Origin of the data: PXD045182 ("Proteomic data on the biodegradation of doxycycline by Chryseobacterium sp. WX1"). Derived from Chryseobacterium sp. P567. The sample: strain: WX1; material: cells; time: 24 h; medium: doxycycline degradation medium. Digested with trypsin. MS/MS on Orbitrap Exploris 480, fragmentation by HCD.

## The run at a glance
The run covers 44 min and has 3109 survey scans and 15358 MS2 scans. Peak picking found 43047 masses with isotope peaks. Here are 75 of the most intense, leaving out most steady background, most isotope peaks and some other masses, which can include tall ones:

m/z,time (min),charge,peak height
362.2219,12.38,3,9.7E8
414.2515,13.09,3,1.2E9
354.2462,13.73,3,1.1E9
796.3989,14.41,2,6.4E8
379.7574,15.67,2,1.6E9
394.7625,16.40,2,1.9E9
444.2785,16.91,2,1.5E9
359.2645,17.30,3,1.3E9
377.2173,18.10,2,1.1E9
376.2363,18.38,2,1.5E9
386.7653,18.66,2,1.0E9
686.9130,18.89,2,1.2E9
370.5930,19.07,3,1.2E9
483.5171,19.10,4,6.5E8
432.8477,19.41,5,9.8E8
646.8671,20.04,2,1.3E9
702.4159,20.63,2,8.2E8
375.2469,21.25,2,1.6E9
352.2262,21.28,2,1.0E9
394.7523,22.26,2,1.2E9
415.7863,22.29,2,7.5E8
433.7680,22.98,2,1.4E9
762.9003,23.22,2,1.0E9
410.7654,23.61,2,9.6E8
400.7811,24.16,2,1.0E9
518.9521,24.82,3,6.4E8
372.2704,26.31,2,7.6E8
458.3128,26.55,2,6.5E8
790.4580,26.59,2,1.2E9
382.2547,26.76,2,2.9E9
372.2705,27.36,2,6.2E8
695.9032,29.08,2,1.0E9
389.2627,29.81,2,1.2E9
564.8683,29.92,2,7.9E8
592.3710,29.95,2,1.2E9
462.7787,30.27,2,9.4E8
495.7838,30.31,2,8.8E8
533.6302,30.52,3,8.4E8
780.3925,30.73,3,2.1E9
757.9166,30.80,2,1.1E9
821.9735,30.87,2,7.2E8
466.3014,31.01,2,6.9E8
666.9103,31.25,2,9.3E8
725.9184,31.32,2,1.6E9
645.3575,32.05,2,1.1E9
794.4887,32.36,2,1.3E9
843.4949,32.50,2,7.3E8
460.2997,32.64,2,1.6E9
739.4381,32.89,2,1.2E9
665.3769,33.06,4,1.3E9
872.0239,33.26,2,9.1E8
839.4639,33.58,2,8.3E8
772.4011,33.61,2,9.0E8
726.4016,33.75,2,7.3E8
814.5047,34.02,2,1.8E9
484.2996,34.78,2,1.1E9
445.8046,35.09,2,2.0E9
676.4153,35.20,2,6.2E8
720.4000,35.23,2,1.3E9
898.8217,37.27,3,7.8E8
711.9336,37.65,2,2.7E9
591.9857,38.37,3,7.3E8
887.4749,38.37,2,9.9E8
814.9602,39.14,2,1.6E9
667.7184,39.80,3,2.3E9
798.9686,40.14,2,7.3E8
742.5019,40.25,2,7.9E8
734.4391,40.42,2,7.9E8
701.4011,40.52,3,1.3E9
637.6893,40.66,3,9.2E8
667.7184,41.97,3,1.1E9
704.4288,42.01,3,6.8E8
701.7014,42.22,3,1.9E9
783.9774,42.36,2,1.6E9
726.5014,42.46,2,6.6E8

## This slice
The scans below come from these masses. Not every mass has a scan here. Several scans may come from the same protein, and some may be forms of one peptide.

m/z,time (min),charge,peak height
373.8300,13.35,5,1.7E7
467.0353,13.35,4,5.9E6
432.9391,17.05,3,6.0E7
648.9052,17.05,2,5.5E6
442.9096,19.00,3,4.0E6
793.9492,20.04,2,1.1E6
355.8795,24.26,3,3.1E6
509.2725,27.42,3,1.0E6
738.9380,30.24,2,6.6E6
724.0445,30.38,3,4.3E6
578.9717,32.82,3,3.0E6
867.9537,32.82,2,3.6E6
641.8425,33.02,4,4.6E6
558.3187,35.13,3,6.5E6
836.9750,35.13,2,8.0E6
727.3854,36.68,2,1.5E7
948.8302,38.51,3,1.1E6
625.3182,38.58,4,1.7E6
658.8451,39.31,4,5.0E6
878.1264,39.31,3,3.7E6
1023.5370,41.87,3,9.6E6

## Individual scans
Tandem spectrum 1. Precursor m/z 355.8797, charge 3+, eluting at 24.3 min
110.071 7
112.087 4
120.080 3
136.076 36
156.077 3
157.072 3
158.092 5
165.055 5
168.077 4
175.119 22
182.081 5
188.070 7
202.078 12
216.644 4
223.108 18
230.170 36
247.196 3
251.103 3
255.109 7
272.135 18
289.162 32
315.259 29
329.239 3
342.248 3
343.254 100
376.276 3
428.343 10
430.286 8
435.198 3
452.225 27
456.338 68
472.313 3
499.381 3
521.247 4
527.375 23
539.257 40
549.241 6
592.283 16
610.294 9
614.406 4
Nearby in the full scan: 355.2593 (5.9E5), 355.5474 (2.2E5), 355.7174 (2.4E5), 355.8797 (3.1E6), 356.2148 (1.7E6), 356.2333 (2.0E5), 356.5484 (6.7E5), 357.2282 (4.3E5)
Rank 1: [+229.1629]-LLASYNR, firm, 99%
From: Zinc ribbon domain (EU348_08440, A0A411DLF6, Chryseobacterium indologenes)
Fragment assignments:
m/z 112.087: imm. R-NH3
m/z 136.076: imm. Y
m/z 158.092: y1-NH3
m/z 175.119: y1
m/z 223.108: int. SY-CO
m/z 230.170: whole tag
m/z 251.103: int. SY
m/z 272.135: y2-NH3
m/z 289.162: y2
m/z 315.259: a1
m/z 343.254: b1
m/z 428.343: a2
m/z 435.198: y3-NH3
m/z 452.225: y3
m/z 456.338: b2
m/z 499.381: a3
m/z 521.247: y4-H2O
m/z 527.375: b3
m/z 539.257: y4
m/z 592.283: y5-H2O
m/z 610.294: y5
m/z 614.406: b4

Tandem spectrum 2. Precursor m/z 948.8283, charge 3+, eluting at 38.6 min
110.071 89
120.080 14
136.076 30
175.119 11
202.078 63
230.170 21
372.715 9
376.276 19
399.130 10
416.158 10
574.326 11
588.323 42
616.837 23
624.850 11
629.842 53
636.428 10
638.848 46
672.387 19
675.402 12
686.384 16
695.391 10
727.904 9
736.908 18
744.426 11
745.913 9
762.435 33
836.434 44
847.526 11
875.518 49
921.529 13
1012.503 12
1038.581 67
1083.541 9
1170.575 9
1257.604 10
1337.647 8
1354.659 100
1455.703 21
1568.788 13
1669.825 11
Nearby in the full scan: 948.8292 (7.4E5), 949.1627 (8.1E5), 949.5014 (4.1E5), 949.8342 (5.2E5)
Rank 1: [+229.1629]-FGLQSIYHTLTPSSASGTTVSSFAR, firm, 99%
From: TonB-dependent receptor (EU348_07005, A0A411DKP0, Chryseobacterium indologenes)
Fragment assignments:
m/z 110.071: imm. H
m/z 120.080: imm. F
m/z 136.076: imm. Y
m/z 175.119: y1
m/z 230.170: whole tag
m/z 588.323: b8++
m/z 629.842: b9-H2O++
m/z 638.848: b9++
m/z 675.402: b4
m/z 686.384: b10-H2O++
m/z 695.391: b10++
m/z 736.908: b11-H2O++
m/z 744.426: b5-H2O
m/z 745.913: b11++
m/z 762.435: b5
m/z 847.526: a6
m/z 875.518: b6
m/z 1012.503: y10
m/z 1038.581: b7
m/z 1083.541: y11
m/z 1170.575: y12
m/z 1257.604: y13
m/z 1354.659: y14
m/z 1455.703: y15
m/z 1568.788: y16
m/z 1669.825: y17

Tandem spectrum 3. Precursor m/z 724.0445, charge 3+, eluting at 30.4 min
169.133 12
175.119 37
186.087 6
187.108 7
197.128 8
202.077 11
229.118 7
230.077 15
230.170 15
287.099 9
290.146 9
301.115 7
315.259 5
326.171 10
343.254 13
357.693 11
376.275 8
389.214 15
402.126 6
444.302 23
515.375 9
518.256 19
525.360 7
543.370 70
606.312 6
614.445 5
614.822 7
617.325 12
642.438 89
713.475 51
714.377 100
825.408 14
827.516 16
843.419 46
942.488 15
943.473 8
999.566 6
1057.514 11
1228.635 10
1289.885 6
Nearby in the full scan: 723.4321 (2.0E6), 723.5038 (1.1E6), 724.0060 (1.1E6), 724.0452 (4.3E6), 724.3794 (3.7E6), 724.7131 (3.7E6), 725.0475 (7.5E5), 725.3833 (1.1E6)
Rank 1: [+229.1629]-ITVVANDGNDVEPVEVDR, firm, 99%
From: Copper oxidase (EG352_18640, A0AAD0YY35, Chryseobacterium indologenes)
Fragment assignments:
m/z 169.133: int. PV-CO
m/z 175.119: y1
m/z 186.087: int. AN
m/z 197.128: int. PV
m/z 229.118: int. VE
m/z 230.077: int. ND
m/z 230.170: whole tag
m/z 287.099: int. NDG
m/z 290.146: y2
m/z 301.115: int. AND
m/z 315.259: a1
m/z 326.171: int. VEP
m/z 343.254: b1
m/z 357.693: y6++
m/z 389.214: y3
m/z 402.126: int. DGND
m/z 444.302: b2
m/z 515.375: a3
m/z 518.256: y4
m/z 525.360: b3-H2O
m/z 543.370: b3
m/z 614.445: a4
m/z 617.325: y5
m/z 642.438: b4
m/z 713.475: b5
m/z 714.377: y6
m/z 825.408: y7-H2O
m/z 827.516: b6
m/z 843.419: y7
m/z 942.488: y8
m/z 999.566: b8
m/z 1057.514: y9
m/z 1228.635: b10

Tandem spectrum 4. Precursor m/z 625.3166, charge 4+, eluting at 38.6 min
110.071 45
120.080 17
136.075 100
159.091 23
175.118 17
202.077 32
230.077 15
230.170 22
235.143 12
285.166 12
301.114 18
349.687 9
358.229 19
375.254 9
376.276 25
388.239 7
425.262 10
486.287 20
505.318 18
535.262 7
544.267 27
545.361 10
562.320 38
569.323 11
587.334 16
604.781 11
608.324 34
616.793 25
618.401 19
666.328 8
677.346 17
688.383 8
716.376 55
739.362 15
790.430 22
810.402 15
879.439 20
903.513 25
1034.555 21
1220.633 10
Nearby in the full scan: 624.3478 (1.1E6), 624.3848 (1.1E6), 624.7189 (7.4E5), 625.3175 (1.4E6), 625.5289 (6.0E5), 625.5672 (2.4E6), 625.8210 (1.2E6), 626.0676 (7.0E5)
Rank 1: [+229.1629]-QQTEYVNDAWMLLDHHIR, firm, 99%
From: Acyl-CoA thioesterase (EU348_05675, A0A411DK18, Chryseobacterium indologenes)
Fragment assignments:
m/z 110.071: imm. H
m/z 136.075: imm. Y
m/z 159.091: imm. W
m/z 175.118: y1
m/z 230.077: int. ND
m/z 230.170: whole tag
m/z 301.114: int. NDA
m/z 358.229: b1
m/z 425.262: y3
m/z 486.287: b2
m/z 562.320: y4
m/z 569.323: b3-H2O
m/z 587.334: b3
m/z 677.346: y5
m/z 688.383: a4
m/z 716.376: b4
m/z 790.430: y6
m/z 810.402: y13++
m/z 879.439: b5
m/z 903.513: y7
m/z 1034.555: y8
m/z 1220.633: y9

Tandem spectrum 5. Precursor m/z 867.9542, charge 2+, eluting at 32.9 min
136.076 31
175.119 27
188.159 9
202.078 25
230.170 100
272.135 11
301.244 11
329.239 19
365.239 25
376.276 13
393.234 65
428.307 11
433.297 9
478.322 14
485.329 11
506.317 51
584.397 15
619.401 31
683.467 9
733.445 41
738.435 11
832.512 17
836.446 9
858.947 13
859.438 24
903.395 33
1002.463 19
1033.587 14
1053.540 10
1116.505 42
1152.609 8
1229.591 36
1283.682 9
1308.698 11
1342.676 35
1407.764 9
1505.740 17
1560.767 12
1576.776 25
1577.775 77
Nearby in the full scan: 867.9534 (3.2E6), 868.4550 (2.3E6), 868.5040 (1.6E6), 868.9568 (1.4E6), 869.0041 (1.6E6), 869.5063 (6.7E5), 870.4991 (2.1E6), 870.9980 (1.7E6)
Rank 1: [+229.1629]-YLLNVGGSYSYNR, firm, 99%
From: TonB-dependent receptor (EG352_15035, A0AAD1DX62, Chryseobacterium indologenes)
Fragment assignments:
m/z 136.076: imm. Y
m/z 175.119: y1
m/z 230.170: whole tag
m/z 272.135: y2-NH3
m/z 365.239: a1
m/z 393.234: b1
m/z 478.322: a2
m/z 506.317: b2
m/z 619.401: b3
m/z 733.445: b4
m/z 832.512: b5
m/z 858.947: p-H2O++
m/z 859.438: p-NH3++
m/z 903.395: y8
m/z 1002.463: y9
m/z 1033.587: b8
m/z 1116.505: y10
m/z 1229.591: y11
m/z 1283.682: b10
m/z 1342.676: y12

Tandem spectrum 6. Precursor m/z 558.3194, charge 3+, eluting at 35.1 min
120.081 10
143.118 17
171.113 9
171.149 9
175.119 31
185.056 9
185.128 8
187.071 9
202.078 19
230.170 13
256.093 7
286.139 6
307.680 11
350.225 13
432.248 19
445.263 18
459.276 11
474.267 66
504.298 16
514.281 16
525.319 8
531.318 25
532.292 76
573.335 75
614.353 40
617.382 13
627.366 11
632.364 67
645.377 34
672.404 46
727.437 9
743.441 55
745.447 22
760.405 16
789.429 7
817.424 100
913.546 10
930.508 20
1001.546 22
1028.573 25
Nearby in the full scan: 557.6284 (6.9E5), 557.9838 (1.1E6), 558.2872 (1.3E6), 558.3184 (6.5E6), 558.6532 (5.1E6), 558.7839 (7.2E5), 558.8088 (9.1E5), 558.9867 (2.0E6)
Rank 1: [+229.1629]-TNSIN[+0.9840]GLAVVGLER, firm, 99%
From: Zinc ribbon domain (EU348_08440, A0A411DLF6, Chryseobacterium indologenes)
Fragment assignments:
m/z 143.118: int. GL-CO
m/z 171.113: int. GL
m/z 175.119: y1
m/z 185.128: int. LA
m/z 230.170: whole tag
m/z 286.139: int. IN[+0.9840]G
m/z 445.263: b2
m/z 474.267: y4
m/z 504.298: a3
m/z 514.281: b3-H2O
m/z 532.292: b3
m/z 573.335: y5
m/z 617.382: a4
m/z 627.366: b4-H2O
m/z 645.377: b4
m/z 672.404: y6
m/z 743.441: y7
m/z 760.405: b5
m/z 789.429: a6
m/z 817.424: b6
m/z 913.546: y9
m/z 930.508: b7
m/z 1001.546: b8
m/z 1028.573: y10

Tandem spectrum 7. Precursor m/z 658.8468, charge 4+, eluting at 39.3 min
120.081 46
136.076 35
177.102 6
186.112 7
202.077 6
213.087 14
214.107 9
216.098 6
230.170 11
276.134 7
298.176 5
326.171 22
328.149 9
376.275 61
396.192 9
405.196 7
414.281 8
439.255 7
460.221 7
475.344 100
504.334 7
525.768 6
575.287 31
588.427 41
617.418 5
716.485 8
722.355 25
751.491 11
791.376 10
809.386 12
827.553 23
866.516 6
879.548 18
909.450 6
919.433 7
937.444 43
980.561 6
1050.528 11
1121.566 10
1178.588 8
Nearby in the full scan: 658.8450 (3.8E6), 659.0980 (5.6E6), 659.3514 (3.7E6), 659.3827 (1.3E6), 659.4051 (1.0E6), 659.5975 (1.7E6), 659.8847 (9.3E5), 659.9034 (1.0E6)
Rank 1: [+229.1629]-SEEFSQLAGFQAGANDYIVK[+229.1629], firm, 99%
From: Phosphate regulon transcriptional regulatory protein PhoB (EG352_09595, A0A1Z3W3E8, Chryseobacterium indologenes)
Fragment assignments:
m/z 120.081: imm. F
m/z 136.076: imm. Y
m/z 216.098: int. SQ
m/z 230.170: whole tag
m/z 276.134: int. FQ
m/z 376.275: y1
m/z 475.344: y2
m/z 575.287: b3
m/z 588.427: y3
m/z 722.355: b4
m/z 751.491: y4
m/z 791.376: b5-H2O
m/z 809.386: b5
m/z 866.516: y5
m/z 909.450: a6
m/z 919.433: b6-H2O
m/z 937.444: b6
m/z 980.561: y6
m/z 1050.528: b7
m/z 1121.566: b8
m/z 1178.588: b9

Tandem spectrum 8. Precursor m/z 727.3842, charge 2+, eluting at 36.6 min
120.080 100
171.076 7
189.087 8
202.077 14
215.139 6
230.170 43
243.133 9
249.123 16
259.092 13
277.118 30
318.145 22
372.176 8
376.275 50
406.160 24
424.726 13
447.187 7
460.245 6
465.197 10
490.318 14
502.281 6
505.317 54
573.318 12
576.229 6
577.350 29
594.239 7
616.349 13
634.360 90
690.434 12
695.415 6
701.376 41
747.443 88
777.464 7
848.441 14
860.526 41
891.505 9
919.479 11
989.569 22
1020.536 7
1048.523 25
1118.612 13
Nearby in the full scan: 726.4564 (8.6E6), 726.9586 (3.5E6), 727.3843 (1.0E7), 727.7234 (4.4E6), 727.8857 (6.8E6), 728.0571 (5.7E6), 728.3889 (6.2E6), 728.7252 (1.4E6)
Rank 1: STFEELLEEK[+229.1629], firm, 99%
From: DUF1015 domain-containing protein (EU348_21265, A0A411DT80, Chryseobacterium indologenes)
Fragment assignments:
m/z 120.080: imm. F
m/z 171.076: b2-H2O
m/z 189.087: b2
m/z 215.139: int. EL-CO
m/z 230.170: whole tag
m/z 243.133: int. EL
m/z 249.123: int. TF
m/z 259.092: int. EE
m/z 277.118: int. FE
m/z 318.145: b3-H2O
m/z 372.176: int. EEL
m/z 376.275: y1
m/z 406.160: int. FEE
m/z 447.187: b4-H2O
m/z 465.197: b4
m/z 505.317: y2
m/z 576.229: b5-H2O
m/z 594.239: b5
m/z 616.349: y3-H2O
m/z 634.360: y3
m/z 747.443: y4
m/z 860.526: y5
m/z 989.569: y6
m/z 1118.612: y7

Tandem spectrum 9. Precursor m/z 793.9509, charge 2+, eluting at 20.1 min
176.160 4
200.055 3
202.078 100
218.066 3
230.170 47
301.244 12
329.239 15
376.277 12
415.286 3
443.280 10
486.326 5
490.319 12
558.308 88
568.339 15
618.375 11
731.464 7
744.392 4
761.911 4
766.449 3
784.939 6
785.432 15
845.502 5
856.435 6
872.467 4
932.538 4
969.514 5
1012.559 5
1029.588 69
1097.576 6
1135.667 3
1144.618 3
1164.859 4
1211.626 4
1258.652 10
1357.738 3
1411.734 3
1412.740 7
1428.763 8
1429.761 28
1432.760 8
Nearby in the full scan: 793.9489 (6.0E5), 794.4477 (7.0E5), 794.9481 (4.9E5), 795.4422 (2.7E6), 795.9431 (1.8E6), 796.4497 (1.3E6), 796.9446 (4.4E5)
Rank 1: [+229.1629]-VNDPSNLQNK[+229.1629], firm, 99%
From: RHS repeat-associated core domain-containing protein (EU348_03100, A0A411DIK1, Chryseobacterium indologenes)
Fragment assignments:
m/z 230.170: whole tag
m/z 301.244: a1
m/z 329.239: b1
m/z 376.277: y1
m/z 415.286: a2
m/z 443.280: b2
m/z 490.319: y2
m/z 558.308: b3
m/z 618.375: y3
m/z 731.464: y4
m/z 784.939: p-H2O++
m/z 785.432: p-NH3++
m/z 845.502: y5
m/z 856.435: b6
m/z 932.538: y6
m/z 969.514: b7
m/z 1012.559: y7-NH3
m/z 1029.588: y7
m/z 1097.576: b8
m/z 1144.618: y8
m/z 1211.626: b9
m/z 1258.652: y9

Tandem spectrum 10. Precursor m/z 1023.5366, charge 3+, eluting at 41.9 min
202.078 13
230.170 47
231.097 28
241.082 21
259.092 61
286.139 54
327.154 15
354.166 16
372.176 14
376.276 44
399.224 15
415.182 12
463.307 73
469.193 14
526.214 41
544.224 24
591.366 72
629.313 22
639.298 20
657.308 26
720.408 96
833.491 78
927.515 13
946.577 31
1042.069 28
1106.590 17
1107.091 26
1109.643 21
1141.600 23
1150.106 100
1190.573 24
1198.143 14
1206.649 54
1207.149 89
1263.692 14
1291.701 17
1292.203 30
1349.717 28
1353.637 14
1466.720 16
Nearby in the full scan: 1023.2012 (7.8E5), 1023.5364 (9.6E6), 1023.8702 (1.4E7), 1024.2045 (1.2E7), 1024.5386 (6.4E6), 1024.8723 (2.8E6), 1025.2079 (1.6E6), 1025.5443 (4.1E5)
Rank 1: EELDGLISETQK[+229.1629]EEEYLLEQSK[+229.1629], tentative, 50%; or EELDGLISETQK[+229.1629]EEEYLIEQSK[+229.1629], tentative, 50%
The sequence fits with Ile and with Leu.
From: Zinc ribbon domain (EU348_08440, A0A411DLF6, Chryseobacterium indologenes)
Fragment assignments for the first candidate:
m/z 230.170: whole tag
m/z 231.097: a2
m/z 241.082: b2-H2O
m/z 259.092: b2
m/z 286.139: int. LDG
m/z 354.166: b3-H2O
m/z 372.176: b3
m/z 376.276: y1
m/z 399.224: int. LDGL
m/z 415.182: int. ELDG
m/z 463.307: y2
m/z 469.193: b4-H2O
m/z 526.214: b5-H2O
m/z 544.224: b5
m/z 591.366: y3
m/z 629.313: a6
m/z 639.298: b6-H2O
m/z 657.308: b6
m/z 720.408: y4
m/z 833.491: y5
m/z 927.515: y11++
m/z 946.577: y6
m/z 1042.069: y13++
m/z 1106.590: y14++
m/z 1107.091: y14++ 13C
m/z 1109.643: y7
m/z 1141.600: y15-NH3++
m/z 1150.106: y15++
m/z 1198.143: y16-NH3++
m/z 1206.649: y16++
m/z 1207.149: y16++ 13C
m/z 1291.701: y18++
m/z 1292.203: y18++ 13C
m/z 1349.717: y9-H2O

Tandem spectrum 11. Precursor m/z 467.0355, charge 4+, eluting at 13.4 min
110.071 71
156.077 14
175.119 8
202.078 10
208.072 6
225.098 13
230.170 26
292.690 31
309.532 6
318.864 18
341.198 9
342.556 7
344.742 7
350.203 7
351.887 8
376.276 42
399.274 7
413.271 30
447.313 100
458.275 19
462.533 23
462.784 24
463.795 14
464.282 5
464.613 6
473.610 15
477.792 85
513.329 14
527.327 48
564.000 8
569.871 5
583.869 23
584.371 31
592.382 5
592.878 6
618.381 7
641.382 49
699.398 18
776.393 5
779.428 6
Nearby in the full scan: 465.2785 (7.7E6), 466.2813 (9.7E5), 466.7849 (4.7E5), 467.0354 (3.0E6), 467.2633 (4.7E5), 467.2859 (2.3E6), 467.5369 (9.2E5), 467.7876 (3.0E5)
Rank 1: [+229.1629]-TK[+229.1629]HEVIN[+0.9840]HAK[+229.1629], firm, 99%
From: Zinc ribbon domain (EU348_08440, A0A411DLF6, Chryseobacterium indologenes)
Fragment assignments:
m/z 110.071: imm. H
m/z 230.170: whole tag
m/z 292.690: y3++
m/z 318.864: b4+++
m/z 344.742: b2++
m/z 350.203: y4++
m/z 351.887: b5+++
m/z 376.276: y1
m/z 413.271: b3++
m/z 447.313: y2
m/z 462.533: p-H2O++++
m/z 462.784: p-NH3++++
m/z 473.610: b8+++
m/z 477.792: b4++
m/z 527.327: b5++
m/z 583.869: b6++
m/z 584.371: y3
m/z 641.382: b7++
m/z 699.398: y4

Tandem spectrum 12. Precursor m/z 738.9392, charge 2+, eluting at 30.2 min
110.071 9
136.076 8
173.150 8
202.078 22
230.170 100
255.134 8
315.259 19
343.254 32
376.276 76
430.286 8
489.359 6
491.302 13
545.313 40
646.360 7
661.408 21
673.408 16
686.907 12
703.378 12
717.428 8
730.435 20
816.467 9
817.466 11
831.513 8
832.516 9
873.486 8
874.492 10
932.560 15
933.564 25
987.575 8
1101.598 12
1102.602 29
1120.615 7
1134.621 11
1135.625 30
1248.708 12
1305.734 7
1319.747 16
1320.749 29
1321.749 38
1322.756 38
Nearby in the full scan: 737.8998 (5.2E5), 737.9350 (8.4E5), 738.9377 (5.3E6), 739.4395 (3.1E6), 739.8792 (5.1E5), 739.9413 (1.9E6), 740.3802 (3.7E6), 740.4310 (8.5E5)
Rank 1: [+229.1629]-ISDTGIGIDK[+229.1629], firm, 99%
From: histidine kinase (EU348_21000, A0A411DT11, Chryseobacterium indologenes)
Fragment assignments:
m/z 230.170: whole tag
m/z 315.259: a1
m/z 343.254: b1
m/z 376.276: y1
m/z 430.286: b2
m/z 491.302: y2
m/z 545.313: b3
m/z 646.360: b4
m/z 661.408: y4
m/z 703.378: b5
m/z 816.467: b6
m/z 831.513: y6
m/z 873.486: b7
m/z 932.560: y7
m/z 1101.598: b9
m/z 1134.621: y9

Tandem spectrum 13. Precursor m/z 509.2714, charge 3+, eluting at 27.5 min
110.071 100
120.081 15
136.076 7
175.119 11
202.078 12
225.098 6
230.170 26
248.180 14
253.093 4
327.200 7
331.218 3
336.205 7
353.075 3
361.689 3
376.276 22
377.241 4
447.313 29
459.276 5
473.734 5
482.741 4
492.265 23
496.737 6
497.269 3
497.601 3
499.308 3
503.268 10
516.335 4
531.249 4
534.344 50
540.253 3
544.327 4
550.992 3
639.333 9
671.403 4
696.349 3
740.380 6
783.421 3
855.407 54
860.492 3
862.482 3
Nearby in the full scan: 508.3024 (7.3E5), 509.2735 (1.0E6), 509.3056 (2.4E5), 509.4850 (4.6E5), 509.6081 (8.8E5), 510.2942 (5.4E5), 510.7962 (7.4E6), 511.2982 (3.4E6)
Rank 1: [+229.1629]-FDFTDHSAK[+229.1629], firm, 99%
From: HlyC/CorC family transporter (EU348_02550, A0A411DIB7, Chryseobacterium indologenes)
Fragment assignments:
m/z 110.071: imm. H
m/z 120.081: imm. F
m/z 225.098: int. HS
m/z 230.170: whole tag
m/z 253.093: int. DH
m/z 327.200: y4-H2O++
m/z 336.205: y4++
m/z 376.276: y1
m/z 377.241: b1
m/z 447.313: y2
m/z 492.265: b2
m/z 496.737: b6++
m/z 503.268: p-H2O+++
m/z 516.335: y3-H2O
m/z 531.249: b7-H2O++
m/z 534.344: y3
m/z 540.253: b7++
m/z 639.333: b3
m/z 671.403: y4
m/z 740.380: b4
m/z 855.407: b5

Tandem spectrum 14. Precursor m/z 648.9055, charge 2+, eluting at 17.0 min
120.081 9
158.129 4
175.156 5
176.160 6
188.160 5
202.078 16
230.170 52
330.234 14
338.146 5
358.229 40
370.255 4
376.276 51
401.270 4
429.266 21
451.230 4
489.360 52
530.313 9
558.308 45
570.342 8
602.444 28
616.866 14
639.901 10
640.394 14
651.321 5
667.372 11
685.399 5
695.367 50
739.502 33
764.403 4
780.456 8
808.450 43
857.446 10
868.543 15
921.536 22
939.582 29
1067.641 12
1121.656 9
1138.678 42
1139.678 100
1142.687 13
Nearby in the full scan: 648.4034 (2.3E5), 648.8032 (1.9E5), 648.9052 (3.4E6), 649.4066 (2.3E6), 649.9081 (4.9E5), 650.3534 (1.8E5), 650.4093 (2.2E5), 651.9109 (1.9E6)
Rank 1: [+229.1629]-QAEHIIK[+229.1629], firm, 99%
From: HlyC/CorC family transporter (EU348_02550, A0A411DIB7, Chryseobacterium indologenes)
Fragment assignments:
m/z 230.170: whole tag
m/z 330.234: a1
m/z 338.146: int. AEH
m/z 358.229: b1
m/z 370.255: y4++
m/z 376.276: y1
m/z 401.270: a2
m/z 429.266: b2
m/z 451.230: int. AEHI
m/z 489.360: y2
m/z 530.313: a3
m/z 558.308: b3
m/z 602.444: y3
m/z 639.901: p-H2O++
m/z 640.394: p-NH3++
m/z 667.372: a4
m/z 695.367: b4
m/z 739.502: y4
m/z 780.456: a5
m/z 808.450: b5
m/z 868.543: y5
m/z 921.536: b6
m/z 939.582: y6

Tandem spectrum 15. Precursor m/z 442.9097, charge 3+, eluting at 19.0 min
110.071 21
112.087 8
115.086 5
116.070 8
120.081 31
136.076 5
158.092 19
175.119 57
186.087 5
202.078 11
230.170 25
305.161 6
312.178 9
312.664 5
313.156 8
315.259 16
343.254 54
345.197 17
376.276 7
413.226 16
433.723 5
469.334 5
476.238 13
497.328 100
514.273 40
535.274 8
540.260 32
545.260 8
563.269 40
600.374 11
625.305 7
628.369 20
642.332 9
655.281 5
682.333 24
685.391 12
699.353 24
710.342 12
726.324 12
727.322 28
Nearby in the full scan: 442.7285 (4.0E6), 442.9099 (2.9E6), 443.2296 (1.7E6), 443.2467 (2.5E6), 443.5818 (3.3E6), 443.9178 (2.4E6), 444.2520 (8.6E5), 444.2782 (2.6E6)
Rank 1: [+229.1629]-IPGMGQTTHR, firm, 99%
From: ATPase (EG352_04520, A0AAD0YTH3, Chryseobacterium indologenes)
Fragment assignments:
m/z 110.071: imm. H
m/z 112.087: imm. R-NH3
m/z 158.092: y1-NH3
m/z 175.119: y1
m/z 186.087: int. GQ
m/z 230.170: whole tag
m/z 312.178: y2
m/z 312.664: y5-H2O++
m/z 313.156: y5-NH3++
m/z 315.259: a1
m/z 343.254: b1
m/z 413.226: y3
m/z 469.334: a3
m/z 497.328: b3
m/z 514.273: y4
m/z 600.374: a4
m/z 625.305: y5-NH3
m/z 628.369: b4
m/z 642.332: y5
m/z 682.333: y6-NH3
m/z 685.391: b5
m/z 699.353: y6

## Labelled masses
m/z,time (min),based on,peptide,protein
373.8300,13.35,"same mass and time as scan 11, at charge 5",[+229.1629]-TK[+229.1629]HEVIN[+0.9840]HAK[+229.1629],Zinc ribbon domain (A0A411DLF6)
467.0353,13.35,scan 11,[+229.1629]-TK[+229.1629]HEVIN[+0.9840]HAK[+229.1629],Zinc ribbon domain (A0A411DLF6)
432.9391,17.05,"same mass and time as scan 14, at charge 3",[+229.1629]-QAEHIIK[+229.1629],HlyC/CorC family transporter (A0A411DIB7)
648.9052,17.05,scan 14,[+229.1629]-QAEHIIK[+229.1629],HlyC/CorC family transporter (A0A411DIB7)
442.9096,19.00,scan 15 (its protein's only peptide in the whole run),[+229.1629]-IPGMGQTTHR,ATPase (A0AAD0YTH3) (rests on one peptide)
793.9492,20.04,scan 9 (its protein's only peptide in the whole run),[+229.1629]-VNDPSNLQNK[+229.1629],RHS repeat-associated core domain-containing protein (A0A411DIK1) (rests on one peptide)
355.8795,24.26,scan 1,[+229.1629]-LLASYNR,Zinc ribbon domain (A0A411DLF6)
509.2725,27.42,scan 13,[+229.1629]-FDFTDHSAK[+229.1629],HlyC/CorC family transporter (A0A411DIB7)
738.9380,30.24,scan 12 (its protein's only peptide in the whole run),[+229.1629]-ISDTGIGIDK[+229.1629],histidine kinase (A0A411DT11) (rests on one peptide)
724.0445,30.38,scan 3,[+229.1629]-ITVVANDGNDVEPVEVDR,Copper oxidase (A0AAD0YY35)
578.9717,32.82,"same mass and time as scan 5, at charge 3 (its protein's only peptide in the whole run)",[+229.1629]-YLLNVGGSYSYNR,TonB-dependent receptor (A0AAD1DX62) (rests on one peptide)
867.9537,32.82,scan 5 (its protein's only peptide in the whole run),[+229.1629]-YLLNVGGSYSYNR,TonB-dependent receptor (A0AAD1DX62) (rests on one peptide)
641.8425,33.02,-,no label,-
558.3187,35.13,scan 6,[+229.1629]-TNSIN[+0.9840]GLAVVGLER,Zinc ribbon domain (A0A411DLF6)
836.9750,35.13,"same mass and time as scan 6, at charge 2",[+229.1629]-TNSIN[+0.9840]GLAVVGLER,Zinc ribbon domain (A0A411DLF6)
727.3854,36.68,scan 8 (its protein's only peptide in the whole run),STFEELLEEK[+229.1629],DUF1015 domain-containing protein (A0A411DT80) (rests on one peptide)
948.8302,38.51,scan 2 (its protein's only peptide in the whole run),[+229.1629]-FGLQSIYHTLTPSSASGTTVSSFAR,TonB-dependent receptor (A0A411DKP0) (rests on one peptide)
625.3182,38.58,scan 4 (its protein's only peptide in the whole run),[+229.1629]-QQTEYVNDAWMLLDHHIR,Acyl-CoA thioesterase (A0A411DK18) (rests on one peptide)
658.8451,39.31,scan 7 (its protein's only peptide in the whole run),[+229.1629]-SEEFSQLAGFQAGANDYIVK[+229.1629],Phosphate regulon transcriptional regulatory protein PhoB (A0A1Z3W3E8) (rests on one peptide)
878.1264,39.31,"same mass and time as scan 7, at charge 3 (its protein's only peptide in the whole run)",[+229.1629]-SEEFSQLAGFQAGANDYIVK[+229.1629],Phosphate regulon transcriptional regulatory protein PhoB (A0A1Z3W3E8) (rests on one peptide)
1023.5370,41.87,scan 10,EELDGLISETQK[+229.1629]EEEYLLEQSK[+229.1629] (I or L uncertain),Zinc ribbon domain (A0A411DLF6)

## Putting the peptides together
- Scans 1, 6, 10 and 11: 4 peptides of Zinc ribbon domain (EU348_08440, A0A411DLF6, Chryseobacterium indologenes). These scans cover residues 70-79, 152-173, 183-189 and 192-205 of its 258 residues.
- Scans 13 and 14: 2 peptides of HlyC/CorC family transporter (EU348_02550, A0A411DIB7, Chryseobacterium indologenes). These scans cover residues 49-55 and 212-220 of its 452 residues.